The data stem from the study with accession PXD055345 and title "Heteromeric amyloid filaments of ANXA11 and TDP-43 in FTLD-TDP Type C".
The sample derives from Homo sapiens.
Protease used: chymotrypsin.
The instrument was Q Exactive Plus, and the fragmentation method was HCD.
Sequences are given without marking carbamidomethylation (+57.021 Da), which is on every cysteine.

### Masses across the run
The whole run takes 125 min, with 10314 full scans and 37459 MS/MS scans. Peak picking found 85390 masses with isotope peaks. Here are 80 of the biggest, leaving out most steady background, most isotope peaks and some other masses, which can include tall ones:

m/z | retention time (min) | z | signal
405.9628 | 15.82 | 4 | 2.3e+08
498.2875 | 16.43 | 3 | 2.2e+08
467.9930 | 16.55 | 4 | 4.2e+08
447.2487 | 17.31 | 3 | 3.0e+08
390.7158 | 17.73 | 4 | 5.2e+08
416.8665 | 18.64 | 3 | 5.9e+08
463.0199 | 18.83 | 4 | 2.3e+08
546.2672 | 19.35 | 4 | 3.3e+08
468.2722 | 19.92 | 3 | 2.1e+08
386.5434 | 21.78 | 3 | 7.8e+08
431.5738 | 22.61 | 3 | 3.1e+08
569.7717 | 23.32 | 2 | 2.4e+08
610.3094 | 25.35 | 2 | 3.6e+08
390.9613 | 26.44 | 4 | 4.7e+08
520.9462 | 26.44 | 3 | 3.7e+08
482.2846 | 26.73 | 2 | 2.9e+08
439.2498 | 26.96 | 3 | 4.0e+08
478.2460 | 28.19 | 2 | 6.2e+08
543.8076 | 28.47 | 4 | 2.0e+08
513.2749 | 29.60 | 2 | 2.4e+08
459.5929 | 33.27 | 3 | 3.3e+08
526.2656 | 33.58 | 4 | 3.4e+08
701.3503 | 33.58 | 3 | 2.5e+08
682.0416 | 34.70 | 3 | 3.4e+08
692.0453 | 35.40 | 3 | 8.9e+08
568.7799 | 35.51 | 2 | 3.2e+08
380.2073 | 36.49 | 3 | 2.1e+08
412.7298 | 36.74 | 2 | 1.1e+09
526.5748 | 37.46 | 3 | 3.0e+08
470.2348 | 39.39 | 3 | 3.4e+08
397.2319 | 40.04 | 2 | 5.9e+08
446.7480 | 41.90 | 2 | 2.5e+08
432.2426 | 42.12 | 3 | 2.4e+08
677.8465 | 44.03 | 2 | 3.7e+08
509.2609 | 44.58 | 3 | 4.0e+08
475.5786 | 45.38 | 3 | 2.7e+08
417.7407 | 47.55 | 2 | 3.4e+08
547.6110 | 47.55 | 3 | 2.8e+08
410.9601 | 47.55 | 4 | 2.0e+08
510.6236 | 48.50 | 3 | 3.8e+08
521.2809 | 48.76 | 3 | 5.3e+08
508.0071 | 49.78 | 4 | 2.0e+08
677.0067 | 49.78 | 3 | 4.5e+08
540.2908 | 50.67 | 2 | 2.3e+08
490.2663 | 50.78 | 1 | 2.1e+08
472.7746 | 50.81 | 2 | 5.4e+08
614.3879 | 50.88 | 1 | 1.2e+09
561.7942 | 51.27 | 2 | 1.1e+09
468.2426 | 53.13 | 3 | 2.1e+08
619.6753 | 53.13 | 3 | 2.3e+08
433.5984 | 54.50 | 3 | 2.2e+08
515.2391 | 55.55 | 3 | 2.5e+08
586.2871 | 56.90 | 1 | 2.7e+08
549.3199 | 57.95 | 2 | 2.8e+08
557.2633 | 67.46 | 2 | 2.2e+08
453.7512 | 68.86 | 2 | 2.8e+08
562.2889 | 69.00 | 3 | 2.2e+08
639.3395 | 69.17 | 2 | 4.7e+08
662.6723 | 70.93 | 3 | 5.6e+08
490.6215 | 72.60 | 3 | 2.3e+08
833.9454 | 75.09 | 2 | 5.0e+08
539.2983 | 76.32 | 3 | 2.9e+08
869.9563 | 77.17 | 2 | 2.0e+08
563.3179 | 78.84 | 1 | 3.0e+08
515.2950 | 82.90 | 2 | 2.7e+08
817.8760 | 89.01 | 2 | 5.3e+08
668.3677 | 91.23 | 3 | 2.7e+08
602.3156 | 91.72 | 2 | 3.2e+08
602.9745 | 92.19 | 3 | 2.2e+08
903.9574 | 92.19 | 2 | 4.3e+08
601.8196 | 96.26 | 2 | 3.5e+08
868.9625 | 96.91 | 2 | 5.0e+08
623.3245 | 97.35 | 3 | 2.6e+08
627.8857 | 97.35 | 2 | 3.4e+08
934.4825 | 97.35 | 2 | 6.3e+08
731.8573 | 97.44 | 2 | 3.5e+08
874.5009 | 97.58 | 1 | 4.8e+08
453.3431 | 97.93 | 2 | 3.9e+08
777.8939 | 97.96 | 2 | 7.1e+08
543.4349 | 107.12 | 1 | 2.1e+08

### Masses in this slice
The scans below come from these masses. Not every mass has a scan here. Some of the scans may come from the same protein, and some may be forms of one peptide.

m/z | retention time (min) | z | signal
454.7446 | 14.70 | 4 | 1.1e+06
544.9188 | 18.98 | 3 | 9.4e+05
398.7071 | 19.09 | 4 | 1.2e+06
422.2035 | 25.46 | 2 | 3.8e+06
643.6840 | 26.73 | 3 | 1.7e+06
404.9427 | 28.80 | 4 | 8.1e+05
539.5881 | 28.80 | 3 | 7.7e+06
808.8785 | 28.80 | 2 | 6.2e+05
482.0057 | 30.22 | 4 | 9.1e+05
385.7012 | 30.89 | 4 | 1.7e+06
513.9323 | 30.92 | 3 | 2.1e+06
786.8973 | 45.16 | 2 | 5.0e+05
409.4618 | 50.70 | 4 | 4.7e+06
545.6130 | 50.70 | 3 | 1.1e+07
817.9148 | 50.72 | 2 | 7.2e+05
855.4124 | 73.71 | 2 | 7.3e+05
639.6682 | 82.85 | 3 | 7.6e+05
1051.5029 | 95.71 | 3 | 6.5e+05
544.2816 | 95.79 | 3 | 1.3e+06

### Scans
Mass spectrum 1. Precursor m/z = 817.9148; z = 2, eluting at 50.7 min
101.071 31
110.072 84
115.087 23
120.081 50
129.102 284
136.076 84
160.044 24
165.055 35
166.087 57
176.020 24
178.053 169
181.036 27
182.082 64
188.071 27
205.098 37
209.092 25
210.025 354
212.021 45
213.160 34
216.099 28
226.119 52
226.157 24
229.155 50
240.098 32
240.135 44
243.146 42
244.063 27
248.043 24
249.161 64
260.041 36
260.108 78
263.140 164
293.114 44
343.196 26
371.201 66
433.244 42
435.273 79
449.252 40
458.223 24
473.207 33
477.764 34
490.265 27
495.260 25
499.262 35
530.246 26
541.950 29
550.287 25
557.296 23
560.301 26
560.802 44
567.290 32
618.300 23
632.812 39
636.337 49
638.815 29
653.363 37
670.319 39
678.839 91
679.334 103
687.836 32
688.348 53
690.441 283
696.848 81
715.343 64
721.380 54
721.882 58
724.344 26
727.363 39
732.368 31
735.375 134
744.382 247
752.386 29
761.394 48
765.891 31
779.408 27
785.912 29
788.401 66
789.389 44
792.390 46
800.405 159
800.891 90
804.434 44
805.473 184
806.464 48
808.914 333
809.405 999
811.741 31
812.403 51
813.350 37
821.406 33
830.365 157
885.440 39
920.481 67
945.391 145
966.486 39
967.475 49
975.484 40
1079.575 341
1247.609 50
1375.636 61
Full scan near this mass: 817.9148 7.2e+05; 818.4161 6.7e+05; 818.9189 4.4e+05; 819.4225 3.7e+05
Peptide: NKQQSEDDVRRLF
Confidence: 99%
Fragment annotation:
ion	m/z
immonium Q	101.07
immonium F	120.08
y1	166.09
internal-QS	216.10
b2-NH3	226.12
b2	243.15
b3	371.20
y3	435.27
b8^2	473.21
b4	499.26
y10^2	632.81
b11-NH3^2	670.32
b11^2	678.84
y11-H2O^2	687.84
y5	690.44
y11^2	696.85
b6	715.34
b12^2	735.38
y12-NH3^2	752.39
y6	805.47
precursor-H2O^2	808.91
precursor-NH3^2	809.41
b7-NH3	813.35
b7	830.37
y7	920.48
b8	945.39
y10-NH3	1247.61
y11-NH3	1375.64

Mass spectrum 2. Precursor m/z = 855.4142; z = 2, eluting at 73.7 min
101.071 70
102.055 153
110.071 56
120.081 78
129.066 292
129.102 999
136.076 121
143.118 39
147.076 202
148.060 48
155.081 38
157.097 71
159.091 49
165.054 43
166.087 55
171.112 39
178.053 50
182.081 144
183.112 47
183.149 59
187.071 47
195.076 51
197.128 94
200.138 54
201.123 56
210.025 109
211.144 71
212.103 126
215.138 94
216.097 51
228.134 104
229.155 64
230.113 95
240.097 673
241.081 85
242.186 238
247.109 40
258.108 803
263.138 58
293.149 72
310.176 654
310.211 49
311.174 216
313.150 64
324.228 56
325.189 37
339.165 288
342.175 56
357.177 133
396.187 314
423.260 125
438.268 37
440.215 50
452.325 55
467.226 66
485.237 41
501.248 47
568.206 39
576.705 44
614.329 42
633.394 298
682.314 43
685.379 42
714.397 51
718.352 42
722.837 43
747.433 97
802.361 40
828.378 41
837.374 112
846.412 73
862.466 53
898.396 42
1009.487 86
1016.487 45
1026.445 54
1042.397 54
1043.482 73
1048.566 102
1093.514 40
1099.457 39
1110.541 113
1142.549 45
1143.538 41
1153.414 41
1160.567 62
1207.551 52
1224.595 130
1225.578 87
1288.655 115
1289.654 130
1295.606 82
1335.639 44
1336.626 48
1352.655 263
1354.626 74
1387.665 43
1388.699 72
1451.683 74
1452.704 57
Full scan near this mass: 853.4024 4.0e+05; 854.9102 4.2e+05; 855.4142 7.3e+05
Peptide: EQVGANTM[Oxidation]DNPLLKY selected as M+1
Confidence: 99%
Fragment annotation:
ion	m/z
immonium Q	101.07
a1	102.06
internal-GA	129.07
internal-VG-CO	129.10
immonium Y	136.08
internal-VG	157.10
y1	182.08
internal-PL-CO	183.15
internal-QV-CO	200.14
internal-PL	211.14
internal-NP	212.10
internal-NT	216.10
internal-QV	228.13
a2	230.11
b2-H2O	240.10
b2-NH3	241.08
internal-LK	242.19
b2	258.11
y2-NH3	293.15
y2	310.18
internal-PLL	324.23
internal-NPL	325.19
b3-H2O	339.17
internal-VGAN	342.18
b3	357.18
b4-H2O	396.19
y3	423.26
internal-NPLL	438.27
internal-DNPL	440.22
internal-PLLK	452.33
b5-H2O	467.23
b5	485.24
y5	633.39
b7-H2O	682.31
y6	747.43
precursor-NH3^2	846.41
y7	862.47
y8	1009.49
y9-NH3	1093.51
y9	1110.54
y10-NH3	1207.55
y10	1224.60
y12-CH4SO	1288.66
y12-CH4SO 13C	1289.65
y11	1295.61
y12-NH3	1335.64
y12	1352.66

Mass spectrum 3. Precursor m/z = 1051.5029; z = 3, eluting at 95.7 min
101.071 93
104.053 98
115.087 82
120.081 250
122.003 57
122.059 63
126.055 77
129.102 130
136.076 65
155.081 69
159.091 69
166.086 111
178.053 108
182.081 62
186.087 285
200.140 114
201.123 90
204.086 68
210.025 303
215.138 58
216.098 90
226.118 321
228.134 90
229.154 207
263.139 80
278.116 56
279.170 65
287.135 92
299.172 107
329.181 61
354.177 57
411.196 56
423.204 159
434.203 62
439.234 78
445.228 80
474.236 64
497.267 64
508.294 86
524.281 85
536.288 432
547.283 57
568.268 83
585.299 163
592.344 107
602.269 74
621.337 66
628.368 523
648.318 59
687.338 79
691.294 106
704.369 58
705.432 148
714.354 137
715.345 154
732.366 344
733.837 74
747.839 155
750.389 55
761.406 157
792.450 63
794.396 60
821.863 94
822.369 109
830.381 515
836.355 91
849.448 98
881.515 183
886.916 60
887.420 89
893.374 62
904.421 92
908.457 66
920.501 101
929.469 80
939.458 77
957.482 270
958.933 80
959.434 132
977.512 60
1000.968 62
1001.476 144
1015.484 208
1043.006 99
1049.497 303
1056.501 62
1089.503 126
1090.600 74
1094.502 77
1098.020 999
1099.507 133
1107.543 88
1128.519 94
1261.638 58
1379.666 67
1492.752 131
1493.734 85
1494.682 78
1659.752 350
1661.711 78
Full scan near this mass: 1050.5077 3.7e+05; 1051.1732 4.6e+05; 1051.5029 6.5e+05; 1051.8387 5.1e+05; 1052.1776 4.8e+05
Peptide: GQISQAFPQPPPMIPQQQREGPEGCNLF selected as M+1
Confidence: 90%
Fragment annotation:
ion	m/z
immonium Q	101.07
immonium M	104.05
immonium F	120.08
y1	166.09
b2	186.09
y2	279.17
internal-SQA	287.14
b3	299.17
internal-QIS	329.18
internal-PQQ	354.18
internal-PPPM	423.20
internal-SQAF	434.20
internal-PPMI	439.23
internal-PPPMI	536.29
b6-NH3	568.27
b6	585.30
internal-PQPPPM	648.32
a7	704.37
b7-H2O	714.35
b7-NH3	715.35
b7	732.37
y14-NH3^2	821.86
y14-NH3^2 13C	822.37
y14^2	830.38
y7	836.36
y15^2	886.92
y15^2 13C	887.42
y8	893.37
b9-H2O	939.46
b9	957.48
y17^2	1000.97
y17^2 13C	1001.48
y18^2	1049.50
y19-NH3^2	1089.50
y19^2	1098.02
b13	1379.67
b14	1492.75
b27^2	1493.73
y14	1659.75

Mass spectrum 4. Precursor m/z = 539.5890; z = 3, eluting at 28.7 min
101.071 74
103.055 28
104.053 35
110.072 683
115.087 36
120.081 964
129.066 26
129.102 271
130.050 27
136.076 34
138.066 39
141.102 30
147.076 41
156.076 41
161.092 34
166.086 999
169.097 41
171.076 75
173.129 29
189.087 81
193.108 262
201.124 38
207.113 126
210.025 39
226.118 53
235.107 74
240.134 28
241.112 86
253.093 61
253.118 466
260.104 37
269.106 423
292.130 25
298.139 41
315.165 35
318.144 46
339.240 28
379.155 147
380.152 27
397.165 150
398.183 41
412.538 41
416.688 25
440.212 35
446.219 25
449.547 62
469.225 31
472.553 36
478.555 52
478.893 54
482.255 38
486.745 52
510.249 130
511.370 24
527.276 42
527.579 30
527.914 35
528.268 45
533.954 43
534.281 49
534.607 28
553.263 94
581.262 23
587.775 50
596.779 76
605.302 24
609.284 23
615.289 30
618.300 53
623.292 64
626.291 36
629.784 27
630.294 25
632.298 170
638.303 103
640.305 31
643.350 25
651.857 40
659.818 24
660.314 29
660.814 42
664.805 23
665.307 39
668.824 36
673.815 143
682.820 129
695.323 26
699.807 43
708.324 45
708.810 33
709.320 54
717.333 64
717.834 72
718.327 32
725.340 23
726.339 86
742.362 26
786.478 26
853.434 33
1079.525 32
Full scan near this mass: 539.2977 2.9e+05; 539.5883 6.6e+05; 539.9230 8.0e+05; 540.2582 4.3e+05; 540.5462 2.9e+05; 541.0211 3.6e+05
Peptide: HMQLQSKHDSATSF
Confidence: 99%
Fragment annotation:
ion	m/z
immonium Q	101.07
immonium M	104.05
immonium H	110.07
immonium F	120.08
internal-TS-CO	161.09
y1	166.09
internal-TS-H2O	171.08
internal-TS	189.09
y2-H2O	235.11
a2	241.11
internal-HD	253.09
y2	253.12
internal-MQ	260.10
b2	269.11
b3-H2O	379.16
b3	397.17
a4	482.26
b8-H2O^2	486.75
b4	510.25
b9^2	553.26
b10-H2O^2	587.78
b10^2	596.78
b11-H2O^2	623.29
b11^2	632.30
b5	638.30
b12-H2O^2	673.82
b12^2	682.82
b13-H2O^2	717.33
b13-H2O^2 13C	717.83
b6	725.34
b13^2	726.34
b7	853.43

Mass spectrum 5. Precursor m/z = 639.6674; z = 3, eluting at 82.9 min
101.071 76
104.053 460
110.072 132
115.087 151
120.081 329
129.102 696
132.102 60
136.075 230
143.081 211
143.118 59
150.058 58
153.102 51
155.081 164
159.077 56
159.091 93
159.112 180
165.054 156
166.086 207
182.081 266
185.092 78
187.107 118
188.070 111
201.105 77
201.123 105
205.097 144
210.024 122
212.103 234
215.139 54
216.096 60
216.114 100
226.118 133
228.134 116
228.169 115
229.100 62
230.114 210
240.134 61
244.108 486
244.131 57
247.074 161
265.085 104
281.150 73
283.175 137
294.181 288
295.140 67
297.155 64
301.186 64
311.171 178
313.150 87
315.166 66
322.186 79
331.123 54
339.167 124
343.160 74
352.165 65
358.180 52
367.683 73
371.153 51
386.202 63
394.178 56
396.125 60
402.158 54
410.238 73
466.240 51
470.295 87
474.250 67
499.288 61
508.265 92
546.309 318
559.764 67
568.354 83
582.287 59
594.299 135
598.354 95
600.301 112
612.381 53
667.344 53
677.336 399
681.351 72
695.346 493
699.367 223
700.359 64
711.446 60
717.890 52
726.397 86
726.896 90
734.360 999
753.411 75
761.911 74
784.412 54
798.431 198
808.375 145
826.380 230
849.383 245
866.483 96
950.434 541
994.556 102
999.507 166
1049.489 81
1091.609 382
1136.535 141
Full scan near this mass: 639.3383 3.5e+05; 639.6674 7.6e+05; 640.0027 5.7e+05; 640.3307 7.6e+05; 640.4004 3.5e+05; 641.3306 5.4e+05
Peptide: ALHGSQTMPGASSSLVVKF
Confidence: 99%
Fragment annotation:
ion	m/z
immonium Q	101.07
immonium M	104.05
immonium H	110.07
immonium F	120.08
y1	166.09
internal-GAS	216.10
internal-PGA	226.12
y2	294.18
internal-PGAS	313.15
b3	322.19
b5	466.24
y11^2	546.31
b6	594.30
b7-H2O	677.34
b7	695.35
b8-H2O	808.38
b8	826.38
y10	994.56
y11	1091.61

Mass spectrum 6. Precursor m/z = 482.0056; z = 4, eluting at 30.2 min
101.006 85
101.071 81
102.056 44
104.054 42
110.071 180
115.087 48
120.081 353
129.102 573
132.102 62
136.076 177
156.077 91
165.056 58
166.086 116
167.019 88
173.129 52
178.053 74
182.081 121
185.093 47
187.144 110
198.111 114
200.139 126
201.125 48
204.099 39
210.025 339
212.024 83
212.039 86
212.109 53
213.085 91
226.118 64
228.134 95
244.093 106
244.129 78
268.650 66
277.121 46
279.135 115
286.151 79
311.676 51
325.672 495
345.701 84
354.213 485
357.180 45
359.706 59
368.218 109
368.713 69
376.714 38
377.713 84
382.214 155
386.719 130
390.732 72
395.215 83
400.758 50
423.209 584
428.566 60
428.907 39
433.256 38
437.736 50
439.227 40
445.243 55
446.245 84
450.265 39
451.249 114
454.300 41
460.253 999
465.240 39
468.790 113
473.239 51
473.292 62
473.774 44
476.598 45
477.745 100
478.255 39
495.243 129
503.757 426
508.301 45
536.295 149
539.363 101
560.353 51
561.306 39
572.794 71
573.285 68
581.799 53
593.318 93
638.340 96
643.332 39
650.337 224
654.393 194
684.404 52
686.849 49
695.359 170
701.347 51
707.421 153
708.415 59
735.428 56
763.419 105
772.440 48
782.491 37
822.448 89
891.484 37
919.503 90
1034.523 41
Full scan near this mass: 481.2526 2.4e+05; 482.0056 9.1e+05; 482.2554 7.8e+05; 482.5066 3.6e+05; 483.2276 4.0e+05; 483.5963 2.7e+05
Peptide: REHLNIQDPDKRKEF
Confidence: 99%
Fragment annotation:
ion	m/z
immonium Q	101.07
immonium E	102.06
immonium H	110.07
immonium F	120.08
y1	166.09
internal-DP-CO	185.09
internal-LN-CO	200.14
b3^2	212.11
internal-DP	213.09
internal-LN	228.13
internal-QD	244.09
internal-DK	244.13
b4^2	268.65
y2-H2O	277.12
b2	286.15
b5^2	325.67
y5-NH3^2	345.70
y5^2	354.21
internal-IQD	357.18
b6^2	382.21
a3	395.22
b3	423.21
b7^2	446.25
y7-H2O^2	451.25
y7^2	460.25
precursor-NH3^4	477.75
b8-NH3^2	495.24
b8^2	503.76
a4	508.30
b4	536.30
y9-H2O^2	572.79
y9-NH3^2	573.29
y9^2	581.80
y10^2	638.34
b5	650.34
y11-NH3^2	686.85
y11^2	695.36
y5	707.42
a6	735.43
b6	763.42
y6	822.45
b7	891.48
y7	919.50
y8	1034.52

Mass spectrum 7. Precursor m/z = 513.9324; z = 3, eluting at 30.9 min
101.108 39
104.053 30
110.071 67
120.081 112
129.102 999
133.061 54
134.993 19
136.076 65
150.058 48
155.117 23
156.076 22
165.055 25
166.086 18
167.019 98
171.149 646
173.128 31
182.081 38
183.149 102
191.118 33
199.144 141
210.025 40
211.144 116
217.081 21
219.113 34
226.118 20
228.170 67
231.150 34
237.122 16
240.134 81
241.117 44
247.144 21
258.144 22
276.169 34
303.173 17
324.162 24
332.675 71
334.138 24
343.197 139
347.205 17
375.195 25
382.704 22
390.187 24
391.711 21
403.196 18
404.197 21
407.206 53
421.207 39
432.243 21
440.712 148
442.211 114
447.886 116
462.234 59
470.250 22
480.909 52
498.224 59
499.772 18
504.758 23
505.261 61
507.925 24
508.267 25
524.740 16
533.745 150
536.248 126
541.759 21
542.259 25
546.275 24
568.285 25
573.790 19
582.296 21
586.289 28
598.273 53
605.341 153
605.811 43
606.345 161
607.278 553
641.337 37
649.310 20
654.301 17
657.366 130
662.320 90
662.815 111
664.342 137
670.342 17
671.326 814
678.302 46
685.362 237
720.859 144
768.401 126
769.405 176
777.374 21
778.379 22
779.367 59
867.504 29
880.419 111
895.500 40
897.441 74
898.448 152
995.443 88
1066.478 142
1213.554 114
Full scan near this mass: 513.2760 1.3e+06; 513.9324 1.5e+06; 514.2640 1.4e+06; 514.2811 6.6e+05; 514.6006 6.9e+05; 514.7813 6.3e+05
Peptide: VVKFADTDKERTM
Confidence: 99%
Fragment annotation:
ion	m/z
immonium K	101.11
immonium M	104.05
immonium F	120.08
y1	150.06
b3-H2O^2	155.12
a2	171.15
internal-FA-CO	191.12
b2	199.14
internal-DT	217.08
internal-FA	219.11
internal-VK	228.17
internal-KE-H2O	240.13
internal-KE	258.14
internal-KF	276.17
y5-NH3^2	324.16
y5^2	332.68
internal-FAD	334.14
internal-KFA	347.21
y6^2	390.19
y3	407.21
y7^2	440.71
y11^3	447.89
internal-KFAD	462.23
y12^3	480.91
y8^2	498.22
precursor-H2O^3	507.93
y9-H2O^2	524.74
y9^2	533.75
y4	536.25
y10-H2O^2	598.27
y10^2	607.28
y11-H2O^2	662.32
y11-NH3^2	662.82
y5	664.34
y11^2	671.33
y12^2	720.86
y6	779.37
y7	880.42
y8	995.44
y9	1066.48
y10	1213.55

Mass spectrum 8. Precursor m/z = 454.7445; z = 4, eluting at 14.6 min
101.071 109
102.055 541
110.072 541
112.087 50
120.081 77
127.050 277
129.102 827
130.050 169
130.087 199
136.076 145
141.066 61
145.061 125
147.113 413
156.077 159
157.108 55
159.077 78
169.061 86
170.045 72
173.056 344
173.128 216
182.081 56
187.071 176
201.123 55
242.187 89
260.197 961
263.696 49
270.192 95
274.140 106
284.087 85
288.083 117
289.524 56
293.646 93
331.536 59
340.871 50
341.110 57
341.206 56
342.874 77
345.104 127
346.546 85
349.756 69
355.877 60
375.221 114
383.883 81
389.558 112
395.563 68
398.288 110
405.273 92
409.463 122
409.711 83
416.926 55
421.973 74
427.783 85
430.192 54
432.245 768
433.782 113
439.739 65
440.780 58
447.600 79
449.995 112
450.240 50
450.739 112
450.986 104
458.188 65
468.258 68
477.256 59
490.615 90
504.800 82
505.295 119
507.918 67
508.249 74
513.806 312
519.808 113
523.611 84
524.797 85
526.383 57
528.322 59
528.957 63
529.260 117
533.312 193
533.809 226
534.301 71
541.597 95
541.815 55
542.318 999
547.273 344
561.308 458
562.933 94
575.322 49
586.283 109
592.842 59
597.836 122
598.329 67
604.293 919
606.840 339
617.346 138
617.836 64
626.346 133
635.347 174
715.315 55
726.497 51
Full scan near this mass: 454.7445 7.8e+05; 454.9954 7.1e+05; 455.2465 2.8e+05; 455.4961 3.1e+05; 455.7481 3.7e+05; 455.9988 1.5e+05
Peptide: RIKKSIQGDGEGDGDLK
Confidence: 99%
Fragment annotation:
ion	m/z
immonium Q	101.07
immonium E	102.06
immonium R-NH3	112.09
y1-H2O	129.10
y1-NH3	130.09
internal-GD-CO	145.06
y1	147.11
internal-GE-CO	159.08
internal-GE-H2O	169.06
internal-GD	173.06
internal-SI-CO	173.13
internal-GE	187.07
internal-SI	201.12
y2-H2O	242.19
y2	260.20
b4^2	263.70
b2	270.19
y5^2	274.14
internal-DGD	288.08
y6-H2O^2	293.65
b9^3	342.87
internal-GDGD	345.10
y3	375.22
b3	398.29
b7^2	427.78
y4	432.25
precursor-H2O^4	450.24
b9-H2O^2	504.80
b9-NH3^2	505.30
b9^2	513.81
b4	526.38
y5-H2O	529.26
b10-H2O^2	533.31
b10-NH3^2	533.81
b10^2	542.32
y5	547.27
y6-H2O	586.28
b11-H2O^2	597.84
b11-NH3^2	598.33
y6	604.29
b11^2	606.84
b12-H2O^2	626.35
b12^2	635.35
b6	726.50

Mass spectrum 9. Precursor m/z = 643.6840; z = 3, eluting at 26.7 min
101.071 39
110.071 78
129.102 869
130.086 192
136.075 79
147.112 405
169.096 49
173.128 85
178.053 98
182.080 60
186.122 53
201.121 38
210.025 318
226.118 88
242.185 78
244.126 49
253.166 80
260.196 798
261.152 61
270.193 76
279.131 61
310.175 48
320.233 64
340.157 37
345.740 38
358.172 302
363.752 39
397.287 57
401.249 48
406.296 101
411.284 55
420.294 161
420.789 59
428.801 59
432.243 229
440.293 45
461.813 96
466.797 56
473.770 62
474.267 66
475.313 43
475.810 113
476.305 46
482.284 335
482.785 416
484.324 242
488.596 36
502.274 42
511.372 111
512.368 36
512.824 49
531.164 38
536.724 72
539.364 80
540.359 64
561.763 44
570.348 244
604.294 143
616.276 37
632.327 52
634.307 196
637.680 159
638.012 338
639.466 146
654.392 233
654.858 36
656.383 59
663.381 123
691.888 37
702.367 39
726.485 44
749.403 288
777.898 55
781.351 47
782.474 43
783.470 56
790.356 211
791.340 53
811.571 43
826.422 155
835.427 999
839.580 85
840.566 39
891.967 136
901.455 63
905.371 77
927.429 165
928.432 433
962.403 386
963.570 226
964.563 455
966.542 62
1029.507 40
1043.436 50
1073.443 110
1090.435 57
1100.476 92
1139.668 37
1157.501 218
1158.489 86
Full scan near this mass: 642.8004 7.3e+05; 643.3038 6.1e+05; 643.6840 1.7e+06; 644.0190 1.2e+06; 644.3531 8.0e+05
Relative to scan 8, the neutral mass is about 113.08 Da heavier. Shared peaks include scan 8's y1, y2, y4 and y6. Shifted by that mass, divided by the ion's charge: scan 8's b3 to 511.37 (b4 here), b4 to 639.47 (b5 here), b4^2 to 320.23 (b5^2 here), b6 to 839.58 (b7 here), b7^2 to 484.32 (b8^2 here).
Peptide: LRIKKSIQGDGEGDGDLK
Confidence: 99%
Fragment annotation:
ion	m/z
immonium Q	101.07
y1-H2O	129.10
y1-NH3	130.09
y1	147.11
internal-SI-CO	173.13
internal-SI	201.12
y2-H2O	242.19
b2-NH3	253.17
y2	260.20
b2	270.19
b5^2	320.23
b6^2	363.75
b7-H2O^2	411.28
b7^2	420.29
y4	432.24
b8-H2O^2	475.31
b8-NH3^2	475.81
b8^2	484.32
b4	511.37
y11-H2O^2	536.72
b10^2	570.35
y6	604.29
precursor-H2O^3	637.68
precursor-NH3^3	638.01
b5	639.47
b12-NH3^2	654.86
b12^2	663.38
b13^2	691.89
b14^2	749.40
y8	790.36
b16-H2O^2	826.42
b16^2	835.43
b7	839.58
b17^2	891.97
y10	962.40
y11-NH3	1073.44

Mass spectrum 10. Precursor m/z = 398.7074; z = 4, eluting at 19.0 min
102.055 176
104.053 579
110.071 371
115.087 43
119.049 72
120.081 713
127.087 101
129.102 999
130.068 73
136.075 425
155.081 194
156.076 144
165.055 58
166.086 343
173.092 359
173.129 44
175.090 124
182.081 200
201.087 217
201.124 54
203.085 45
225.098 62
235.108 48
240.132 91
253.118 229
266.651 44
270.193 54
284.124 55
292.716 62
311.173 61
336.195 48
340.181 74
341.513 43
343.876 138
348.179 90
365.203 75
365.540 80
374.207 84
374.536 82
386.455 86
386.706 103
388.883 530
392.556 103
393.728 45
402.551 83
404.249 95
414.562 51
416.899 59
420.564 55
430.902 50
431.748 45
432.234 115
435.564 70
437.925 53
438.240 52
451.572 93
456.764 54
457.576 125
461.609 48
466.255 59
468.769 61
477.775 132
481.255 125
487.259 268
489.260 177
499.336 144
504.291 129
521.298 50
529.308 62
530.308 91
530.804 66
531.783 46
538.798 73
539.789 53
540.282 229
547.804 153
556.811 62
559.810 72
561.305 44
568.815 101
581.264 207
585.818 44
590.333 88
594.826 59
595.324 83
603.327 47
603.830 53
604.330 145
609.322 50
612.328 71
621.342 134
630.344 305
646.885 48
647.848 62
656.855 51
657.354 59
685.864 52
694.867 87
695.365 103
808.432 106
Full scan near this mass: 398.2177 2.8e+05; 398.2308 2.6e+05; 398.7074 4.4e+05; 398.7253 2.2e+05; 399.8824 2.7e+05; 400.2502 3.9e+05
Peptide: MAEAEKRVKASHSF selected as M+1
Confidence: 99%
Fragment annotation:
ion	m/z
immonium E	102.06
immonium M	104.05
immonium H	110.07
immonium F	120.08
y1	166.09
a2	175.09
b2	203.09
y2-H2O	235.11
y2	253.12
y8^3	311.17
y11^3	420.56
y8^2	466.26
y13^3	487.26
y9-H2O^2	521.30
y9^2	530.31
y10-H2O^2	585.82
y10^2	594.83
y10^2 13C	595.32
y11-H2O^2	621.34
y11^2	630.34
y12-H2O^2	685.86
y12^2	694.87
y12^2 13C	695.37

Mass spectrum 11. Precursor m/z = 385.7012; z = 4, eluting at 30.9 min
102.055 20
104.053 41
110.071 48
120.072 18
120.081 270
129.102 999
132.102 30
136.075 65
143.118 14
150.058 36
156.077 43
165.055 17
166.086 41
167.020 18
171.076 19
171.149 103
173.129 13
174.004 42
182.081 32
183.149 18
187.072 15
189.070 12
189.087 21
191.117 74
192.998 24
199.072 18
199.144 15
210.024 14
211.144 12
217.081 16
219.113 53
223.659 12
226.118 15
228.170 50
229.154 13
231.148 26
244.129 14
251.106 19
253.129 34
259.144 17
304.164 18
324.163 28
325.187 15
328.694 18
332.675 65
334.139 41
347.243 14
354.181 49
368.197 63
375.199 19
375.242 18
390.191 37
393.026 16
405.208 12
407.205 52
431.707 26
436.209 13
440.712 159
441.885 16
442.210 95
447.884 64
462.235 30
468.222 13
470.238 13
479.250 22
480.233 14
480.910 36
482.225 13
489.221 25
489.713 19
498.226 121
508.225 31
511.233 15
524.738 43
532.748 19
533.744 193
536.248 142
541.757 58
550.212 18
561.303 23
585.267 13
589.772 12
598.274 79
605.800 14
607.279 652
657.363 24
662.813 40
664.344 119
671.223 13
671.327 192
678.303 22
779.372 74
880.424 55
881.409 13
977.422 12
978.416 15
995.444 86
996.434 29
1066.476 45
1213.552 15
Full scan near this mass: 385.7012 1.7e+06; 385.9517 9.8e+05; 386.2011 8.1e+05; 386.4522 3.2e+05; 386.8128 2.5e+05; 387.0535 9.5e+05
The same neutral mass as scan 7, in a different charge state and at about the same time. Shared peaks include scan 7's y8^2, y9, y9^2, y10, y10^2, y11^2, y11^3 and y12^3.
Peptide: VVKFADTDKERTM
Confidence: 99%
Fragment annotation:
ion	m/z
immonium E	102.06
immonium M	104.05
immonium F	120.08
y1	150.06
a2	171.15
internal-AD	187.07
internal-DT-CO	189.09
internal-FA-CO	191.12
internal-DT-H2O	199.07
b2	199.14
internal-DT	217.08
internal-FA	219.11
internal-VK	228.17
internal-DK	244.13
y2	251.11
y5-NH3^2	324.16
y5^2	332.68
internal-FAD	334.14
y6^2	390.19
y3	407.21
y7-H2O^2	431.71
y7^2	440.71
y11^3	447.88
internal-KFAD	462.24
y12^3	480.91
y8-H2O^2	489.22
y8-NH3^2	489.71
y8^2	498.23
y9-H2O^2	524.74
y9^2	533.74
y4	536.25
y10-H2O^2	598.27
y10^2	607.28
y11-NH3^2	662.81
y5	664.34
y11^2	671.33
y6	779.37
y7	880.42
y8-NH3	978.42
y8	995.44
y9	1066.48
y10	1213.55

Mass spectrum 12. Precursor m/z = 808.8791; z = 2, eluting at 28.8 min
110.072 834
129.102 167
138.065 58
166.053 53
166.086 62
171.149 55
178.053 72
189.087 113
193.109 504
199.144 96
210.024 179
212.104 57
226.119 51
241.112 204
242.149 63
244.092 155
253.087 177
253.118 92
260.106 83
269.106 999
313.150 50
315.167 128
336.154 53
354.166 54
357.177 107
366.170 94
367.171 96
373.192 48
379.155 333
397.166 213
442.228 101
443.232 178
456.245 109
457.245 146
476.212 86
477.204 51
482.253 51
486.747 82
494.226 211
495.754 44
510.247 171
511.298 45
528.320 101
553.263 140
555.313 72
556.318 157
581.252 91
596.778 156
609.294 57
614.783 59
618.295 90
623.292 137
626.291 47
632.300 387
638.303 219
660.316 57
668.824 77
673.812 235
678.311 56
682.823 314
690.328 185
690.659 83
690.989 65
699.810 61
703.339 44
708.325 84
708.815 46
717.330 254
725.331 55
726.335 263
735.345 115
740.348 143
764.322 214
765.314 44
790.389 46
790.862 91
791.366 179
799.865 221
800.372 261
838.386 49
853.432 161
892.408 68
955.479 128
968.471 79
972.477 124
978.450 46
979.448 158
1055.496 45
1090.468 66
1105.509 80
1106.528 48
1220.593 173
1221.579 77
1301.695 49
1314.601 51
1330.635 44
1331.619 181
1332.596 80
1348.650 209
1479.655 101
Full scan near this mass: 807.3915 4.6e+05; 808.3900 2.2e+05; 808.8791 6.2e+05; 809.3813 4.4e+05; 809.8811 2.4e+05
The same neutral mass as scan 4, at another charge and at about the same time. Recurring here: that scan's b7, b9^2, b10^2, b11^2, b12^2, b13^2, y1 and y2.
Peptide: HMQLQSKHDSATSF
Confidence: 99%
Fragment annotation:
ion	m/z
immonium H	110.07
y1	166.09
internal-TS	189.09
a2	241.11
internal-QL	242.15
y2	253.12
internal-MQ	260.11
b2	269.11
y3-H2O	336.15
y3	354.17
internal-MQL	373.19
b3-H2O	379.16
b3	397.17
a4	482.25
b8-H2O^2	486.75
y5-H2O	494.23
b8^2	495.75
b4	510.25
b9^2	553.26
b10^2	596.78
b11-H2O^2	623.29
b11^2	632.30
b5	638.30
b12-H2O^2	673.81
b12^2	682.82
b13-H2O^2	717.33
b6	725.33
b13^2	726.34
y13^2	740.35
y7	764.32
precursor-H2O^2	799.87
precursor-NH3^2	800.37
b7	853.43
y8	892.41
b8-H2O	972.48
y9	979.45
y10-NH3	1090.47
b9	1105.51
y11	1220.59
y12-H2O	1330.64
y12-NH3	1331.62
y12	1348.65

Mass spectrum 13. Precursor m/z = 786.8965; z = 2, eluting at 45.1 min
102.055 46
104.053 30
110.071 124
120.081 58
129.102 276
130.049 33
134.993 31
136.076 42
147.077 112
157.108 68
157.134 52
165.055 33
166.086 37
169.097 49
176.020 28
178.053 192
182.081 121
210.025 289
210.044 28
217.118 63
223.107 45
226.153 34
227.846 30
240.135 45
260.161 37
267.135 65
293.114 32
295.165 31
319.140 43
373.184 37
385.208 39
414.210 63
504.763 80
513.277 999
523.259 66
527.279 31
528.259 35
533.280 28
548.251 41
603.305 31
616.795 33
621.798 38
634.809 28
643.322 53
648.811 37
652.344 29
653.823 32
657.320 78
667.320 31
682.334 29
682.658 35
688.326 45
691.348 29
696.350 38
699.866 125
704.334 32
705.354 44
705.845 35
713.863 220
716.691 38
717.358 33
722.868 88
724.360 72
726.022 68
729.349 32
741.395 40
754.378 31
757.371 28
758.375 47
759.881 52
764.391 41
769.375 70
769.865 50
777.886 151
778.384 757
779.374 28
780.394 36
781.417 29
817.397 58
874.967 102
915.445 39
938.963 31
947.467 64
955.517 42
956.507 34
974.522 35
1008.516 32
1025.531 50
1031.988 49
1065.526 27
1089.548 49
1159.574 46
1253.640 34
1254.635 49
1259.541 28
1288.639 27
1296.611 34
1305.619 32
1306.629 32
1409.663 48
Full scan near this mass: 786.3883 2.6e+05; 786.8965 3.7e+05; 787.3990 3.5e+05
Peptide: unknown

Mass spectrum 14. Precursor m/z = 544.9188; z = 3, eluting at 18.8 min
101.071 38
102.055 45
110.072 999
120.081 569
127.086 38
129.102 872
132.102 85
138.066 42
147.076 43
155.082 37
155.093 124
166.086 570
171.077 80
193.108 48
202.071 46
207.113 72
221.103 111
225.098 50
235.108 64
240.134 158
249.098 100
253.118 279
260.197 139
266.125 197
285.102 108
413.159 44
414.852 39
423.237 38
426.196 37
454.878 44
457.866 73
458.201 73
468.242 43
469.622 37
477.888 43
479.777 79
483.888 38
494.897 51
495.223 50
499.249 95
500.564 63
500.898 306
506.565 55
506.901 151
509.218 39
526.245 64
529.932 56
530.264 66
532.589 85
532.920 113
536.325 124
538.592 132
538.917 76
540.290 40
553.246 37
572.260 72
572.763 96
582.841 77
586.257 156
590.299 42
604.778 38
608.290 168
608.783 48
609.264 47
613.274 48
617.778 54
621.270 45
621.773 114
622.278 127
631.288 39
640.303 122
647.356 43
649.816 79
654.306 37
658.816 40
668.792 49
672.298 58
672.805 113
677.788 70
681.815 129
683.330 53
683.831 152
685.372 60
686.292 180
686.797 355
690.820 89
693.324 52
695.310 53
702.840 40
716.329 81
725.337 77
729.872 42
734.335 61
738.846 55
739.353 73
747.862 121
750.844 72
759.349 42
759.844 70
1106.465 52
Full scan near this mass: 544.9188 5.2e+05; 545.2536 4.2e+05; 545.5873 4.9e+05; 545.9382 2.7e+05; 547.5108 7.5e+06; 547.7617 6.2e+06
Against scan 4, the neutral mass is about 15.99 Da heavier. Shared peaks include that scan's y1 and y2. Moved by the same mass, divided by the ion's charge: that scan's b2 to 285.10, b3 to 413.16, b4 to 526.25, b5 to 654.31, b10^2 to 604.78.
Peptide: HM[Oxidation]QLQSKHDSATSF
Confidence: 99%
Fragment annotation:
ion	m/z
immonium Q	101.07
immonium H	110.07
immonium F	120.08
y1	166.09
b2-CH4SO	221.10
y2-H2O	235.11
y2	253.12
b2	285.10
b3	413.16
b4-NH3	509.22
b4	526.25
precursor-H2O^3	538.92
b10^2	604.78
b11-H2O^2	631.29
b11^2	640.30
b5	654.31
b12-H2O^2	681.82
b12^2	690.82
b13-H2O^2	725.34
b13^2	734.34

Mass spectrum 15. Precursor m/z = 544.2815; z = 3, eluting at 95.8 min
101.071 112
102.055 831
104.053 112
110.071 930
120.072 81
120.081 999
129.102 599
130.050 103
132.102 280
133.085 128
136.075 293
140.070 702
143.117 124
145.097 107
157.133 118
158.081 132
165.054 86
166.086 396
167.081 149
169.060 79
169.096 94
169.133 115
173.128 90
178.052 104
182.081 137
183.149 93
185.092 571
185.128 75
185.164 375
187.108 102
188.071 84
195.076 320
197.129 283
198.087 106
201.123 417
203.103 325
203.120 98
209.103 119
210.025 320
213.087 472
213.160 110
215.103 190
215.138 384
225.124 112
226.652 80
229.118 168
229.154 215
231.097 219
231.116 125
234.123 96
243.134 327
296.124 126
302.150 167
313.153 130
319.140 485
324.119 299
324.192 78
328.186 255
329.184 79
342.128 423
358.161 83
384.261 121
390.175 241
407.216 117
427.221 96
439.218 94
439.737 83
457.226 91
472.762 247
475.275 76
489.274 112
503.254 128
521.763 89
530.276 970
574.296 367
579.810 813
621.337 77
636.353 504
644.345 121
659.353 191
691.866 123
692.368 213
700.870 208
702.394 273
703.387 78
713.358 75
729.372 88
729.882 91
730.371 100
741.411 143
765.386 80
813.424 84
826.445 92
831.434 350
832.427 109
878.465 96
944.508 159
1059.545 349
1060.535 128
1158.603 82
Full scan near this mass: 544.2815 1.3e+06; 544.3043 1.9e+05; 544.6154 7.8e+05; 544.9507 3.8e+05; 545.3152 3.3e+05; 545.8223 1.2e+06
Peptide: ETELVDIEKAIAHY
Confidence: 99%
Fragment annotation:
ion	m/z
a1	102.06
immonium H	110.07
immonium Y	136.08
internal-AI-CO	157.13
y1	182.08
internal-AI	185.13
internal-LV-CO	185.16
internal-VD-CO	187.11
internal-DI-CO	201.12
a2	203.10
internal-AH	209.10
b2-H2O	213.09
internal-LV	213.16
internal-VD	215.10
internal-EL-CO	215.14
internal-EL-H2O	225.12
internal-DI	229.12
b2	231.10
internal-EL	243.13
y2	319.14
internal-LVD	328.19
internal-EKA	329.18
b3-H2O	342.13
internal-DIE	358.16
internal-KAIA	384.26
y3	390.18
y7-H2O^2	407.22
internal-ELVD	457.23
y8^2	472.76
y4	503.25
y9-NH3^2	521.76
y9^2	530.28
y5	574.30
y10^2	579.81
b11^2	621.34
y11^2	636.35
y12-H2O^2	691.87
y12-NH3^2	692.37
y12^2	700.87
y6	702.39
y7-H2O	813.42
y7	831.43
y8	944.51
y9	1059.55
y10	1158.60

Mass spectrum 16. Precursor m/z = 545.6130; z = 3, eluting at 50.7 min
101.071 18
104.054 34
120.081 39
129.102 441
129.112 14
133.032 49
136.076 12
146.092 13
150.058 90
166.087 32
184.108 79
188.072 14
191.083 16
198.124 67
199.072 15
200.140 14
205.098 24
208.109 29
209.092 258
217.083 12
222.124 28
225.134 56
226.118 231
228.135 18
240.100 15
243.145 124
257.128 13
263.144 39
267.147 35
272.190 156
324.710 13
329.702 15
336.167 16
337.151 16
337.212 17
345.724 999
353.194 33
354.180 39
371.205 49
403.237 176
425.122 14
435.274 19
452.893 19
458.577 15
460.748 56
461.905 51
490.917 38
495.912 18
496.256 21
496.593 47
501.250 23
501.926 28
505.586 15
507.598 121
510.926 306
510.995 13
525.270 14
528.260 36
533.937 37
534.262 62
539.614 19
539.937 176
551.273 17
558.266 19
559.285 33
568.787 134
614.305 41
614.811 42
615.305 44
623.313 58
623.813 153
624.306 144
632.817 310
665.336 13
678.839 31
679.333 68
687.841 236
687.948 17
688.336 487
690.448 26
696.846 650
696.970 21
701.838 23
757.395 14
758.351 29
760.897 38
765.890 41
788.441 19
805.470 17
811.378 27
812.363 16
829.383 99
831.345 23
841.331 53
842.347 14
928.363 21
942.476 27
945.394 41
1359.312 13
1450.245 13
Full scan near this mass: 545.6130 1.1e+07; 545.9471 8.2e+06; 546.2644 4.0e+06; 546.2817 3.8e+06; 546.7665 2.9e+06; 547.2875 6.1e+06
Same neutral mass as scan 1, in a different charge state and at about the same time. The peaks in common include that scan's b8, b11^2, y1, y3, y5, y6, y10^2 and y11^2.
Peptide: NKQQSEDDVRRLF
Confidence: 99%
Fragment annotation:
ion	m/z
immonium Q	101.07
immonium F	120.08
immonium R	129.11
y1	166.09
internal-SE-H2O	199.07
internal-SE	217.08
b2-H2O	225.13
b2-NH3	226.12
b2	243.15
y5-NH3^2	337.21
y5^2	345.72
b3-H2O	353.19
b3-NH3	354.18
b3	371.21
y6^2	403.24
y3	435.27
y7^2	460.75
y12^3	507.60
y8^2	525.27
precursor-H2O^3	539.61
precursor-NH3^3	539.94
y9^2	568.79
y10-H2O^2	623.81
y10-NH3^2	624.31
y10^2	632.82
b11^2	678.84
y11-H2O^2	687.84
y11-NH3^2	688.34
y5	690.45
y11^2	696.85
y12^2	760.90
y6-NH3	788.44
y6	805.47
b7-H2O	812.36
b8-NH3	928.36
b8	945.39

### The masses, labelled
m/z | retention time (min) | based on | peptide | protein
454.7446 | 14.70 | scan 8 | RIKKSIQGDGEGDGDLK | NAPB
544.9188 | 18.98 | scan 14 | HM[Oxidation]QLQSKHDSATSF | NAPB
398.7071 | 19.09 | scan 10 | MAEAEKRVKASHSF selected as M+1 | NAPB
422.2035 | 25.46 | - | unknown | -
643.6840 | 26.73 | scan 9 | LRIKKSIQGDGEGDGDLK | NAPB
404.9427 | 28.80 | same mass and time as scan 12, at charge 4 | HMQLQSKHDSATSF | NAPB
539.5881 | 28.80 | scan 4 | HMQLQSKHDSATSF | NAPB
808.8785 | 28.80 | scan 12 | HMQLQSKHDSATSF | NAPB
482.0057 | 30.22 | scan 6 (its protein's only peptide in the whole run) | REHLNIQDPDKRKEF | VIPAS39 (rests on one peptide)
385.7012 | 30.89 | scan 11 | VVKFADTDKERTM | CELF4
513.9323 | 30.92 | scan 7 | VVKFADTDKERTM | CELF4
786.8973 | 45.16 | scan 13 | unknown | -
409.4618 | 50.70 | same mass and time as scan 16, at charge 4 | NKQQSEDDVRRLF | CELF4
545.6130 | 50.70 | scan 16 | NKQQSEDDVRRLF | CELF4
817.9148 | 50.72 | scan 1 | NKQQSEDDVRRLF | CELF4
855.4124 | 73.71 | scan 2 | EQVGANTM[Oxidation]DNPLLKY selected as M+1 | NAPB
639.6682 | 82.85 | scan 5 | ALHGSQTMPGASSSLVVKF | CELF4 (or a close relative)
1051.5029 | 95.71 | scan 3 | GQISQAFPQPPPMIPQQQREGPEGCNLF selected as M+1 | CELF4
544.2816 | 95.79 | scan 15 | ETELVDIEKAIAHY | NAPB (or a close relative)

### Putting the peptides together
- Scans 1, 3, 5, 7, 11 and 16: 4 peptides of CUGBP Elav-like family member 4 (CELF4, Q9BZC1). These scans cover residues 160-172, 211-238 and 397-424 of its 486 residues. 1 of the peptides could also come from a close relative.
- Scans 2, 4, 8, 9, 10, 12, 14 and 15: 6 peptides of Beta-soluble NSF attachment protein (NAPB, Q9H115). These scans cover residues 14-27, 72-85, 132-145, 186-200 and 281-298 of its 298 residues. 1 of the peptides could also come from a close relative.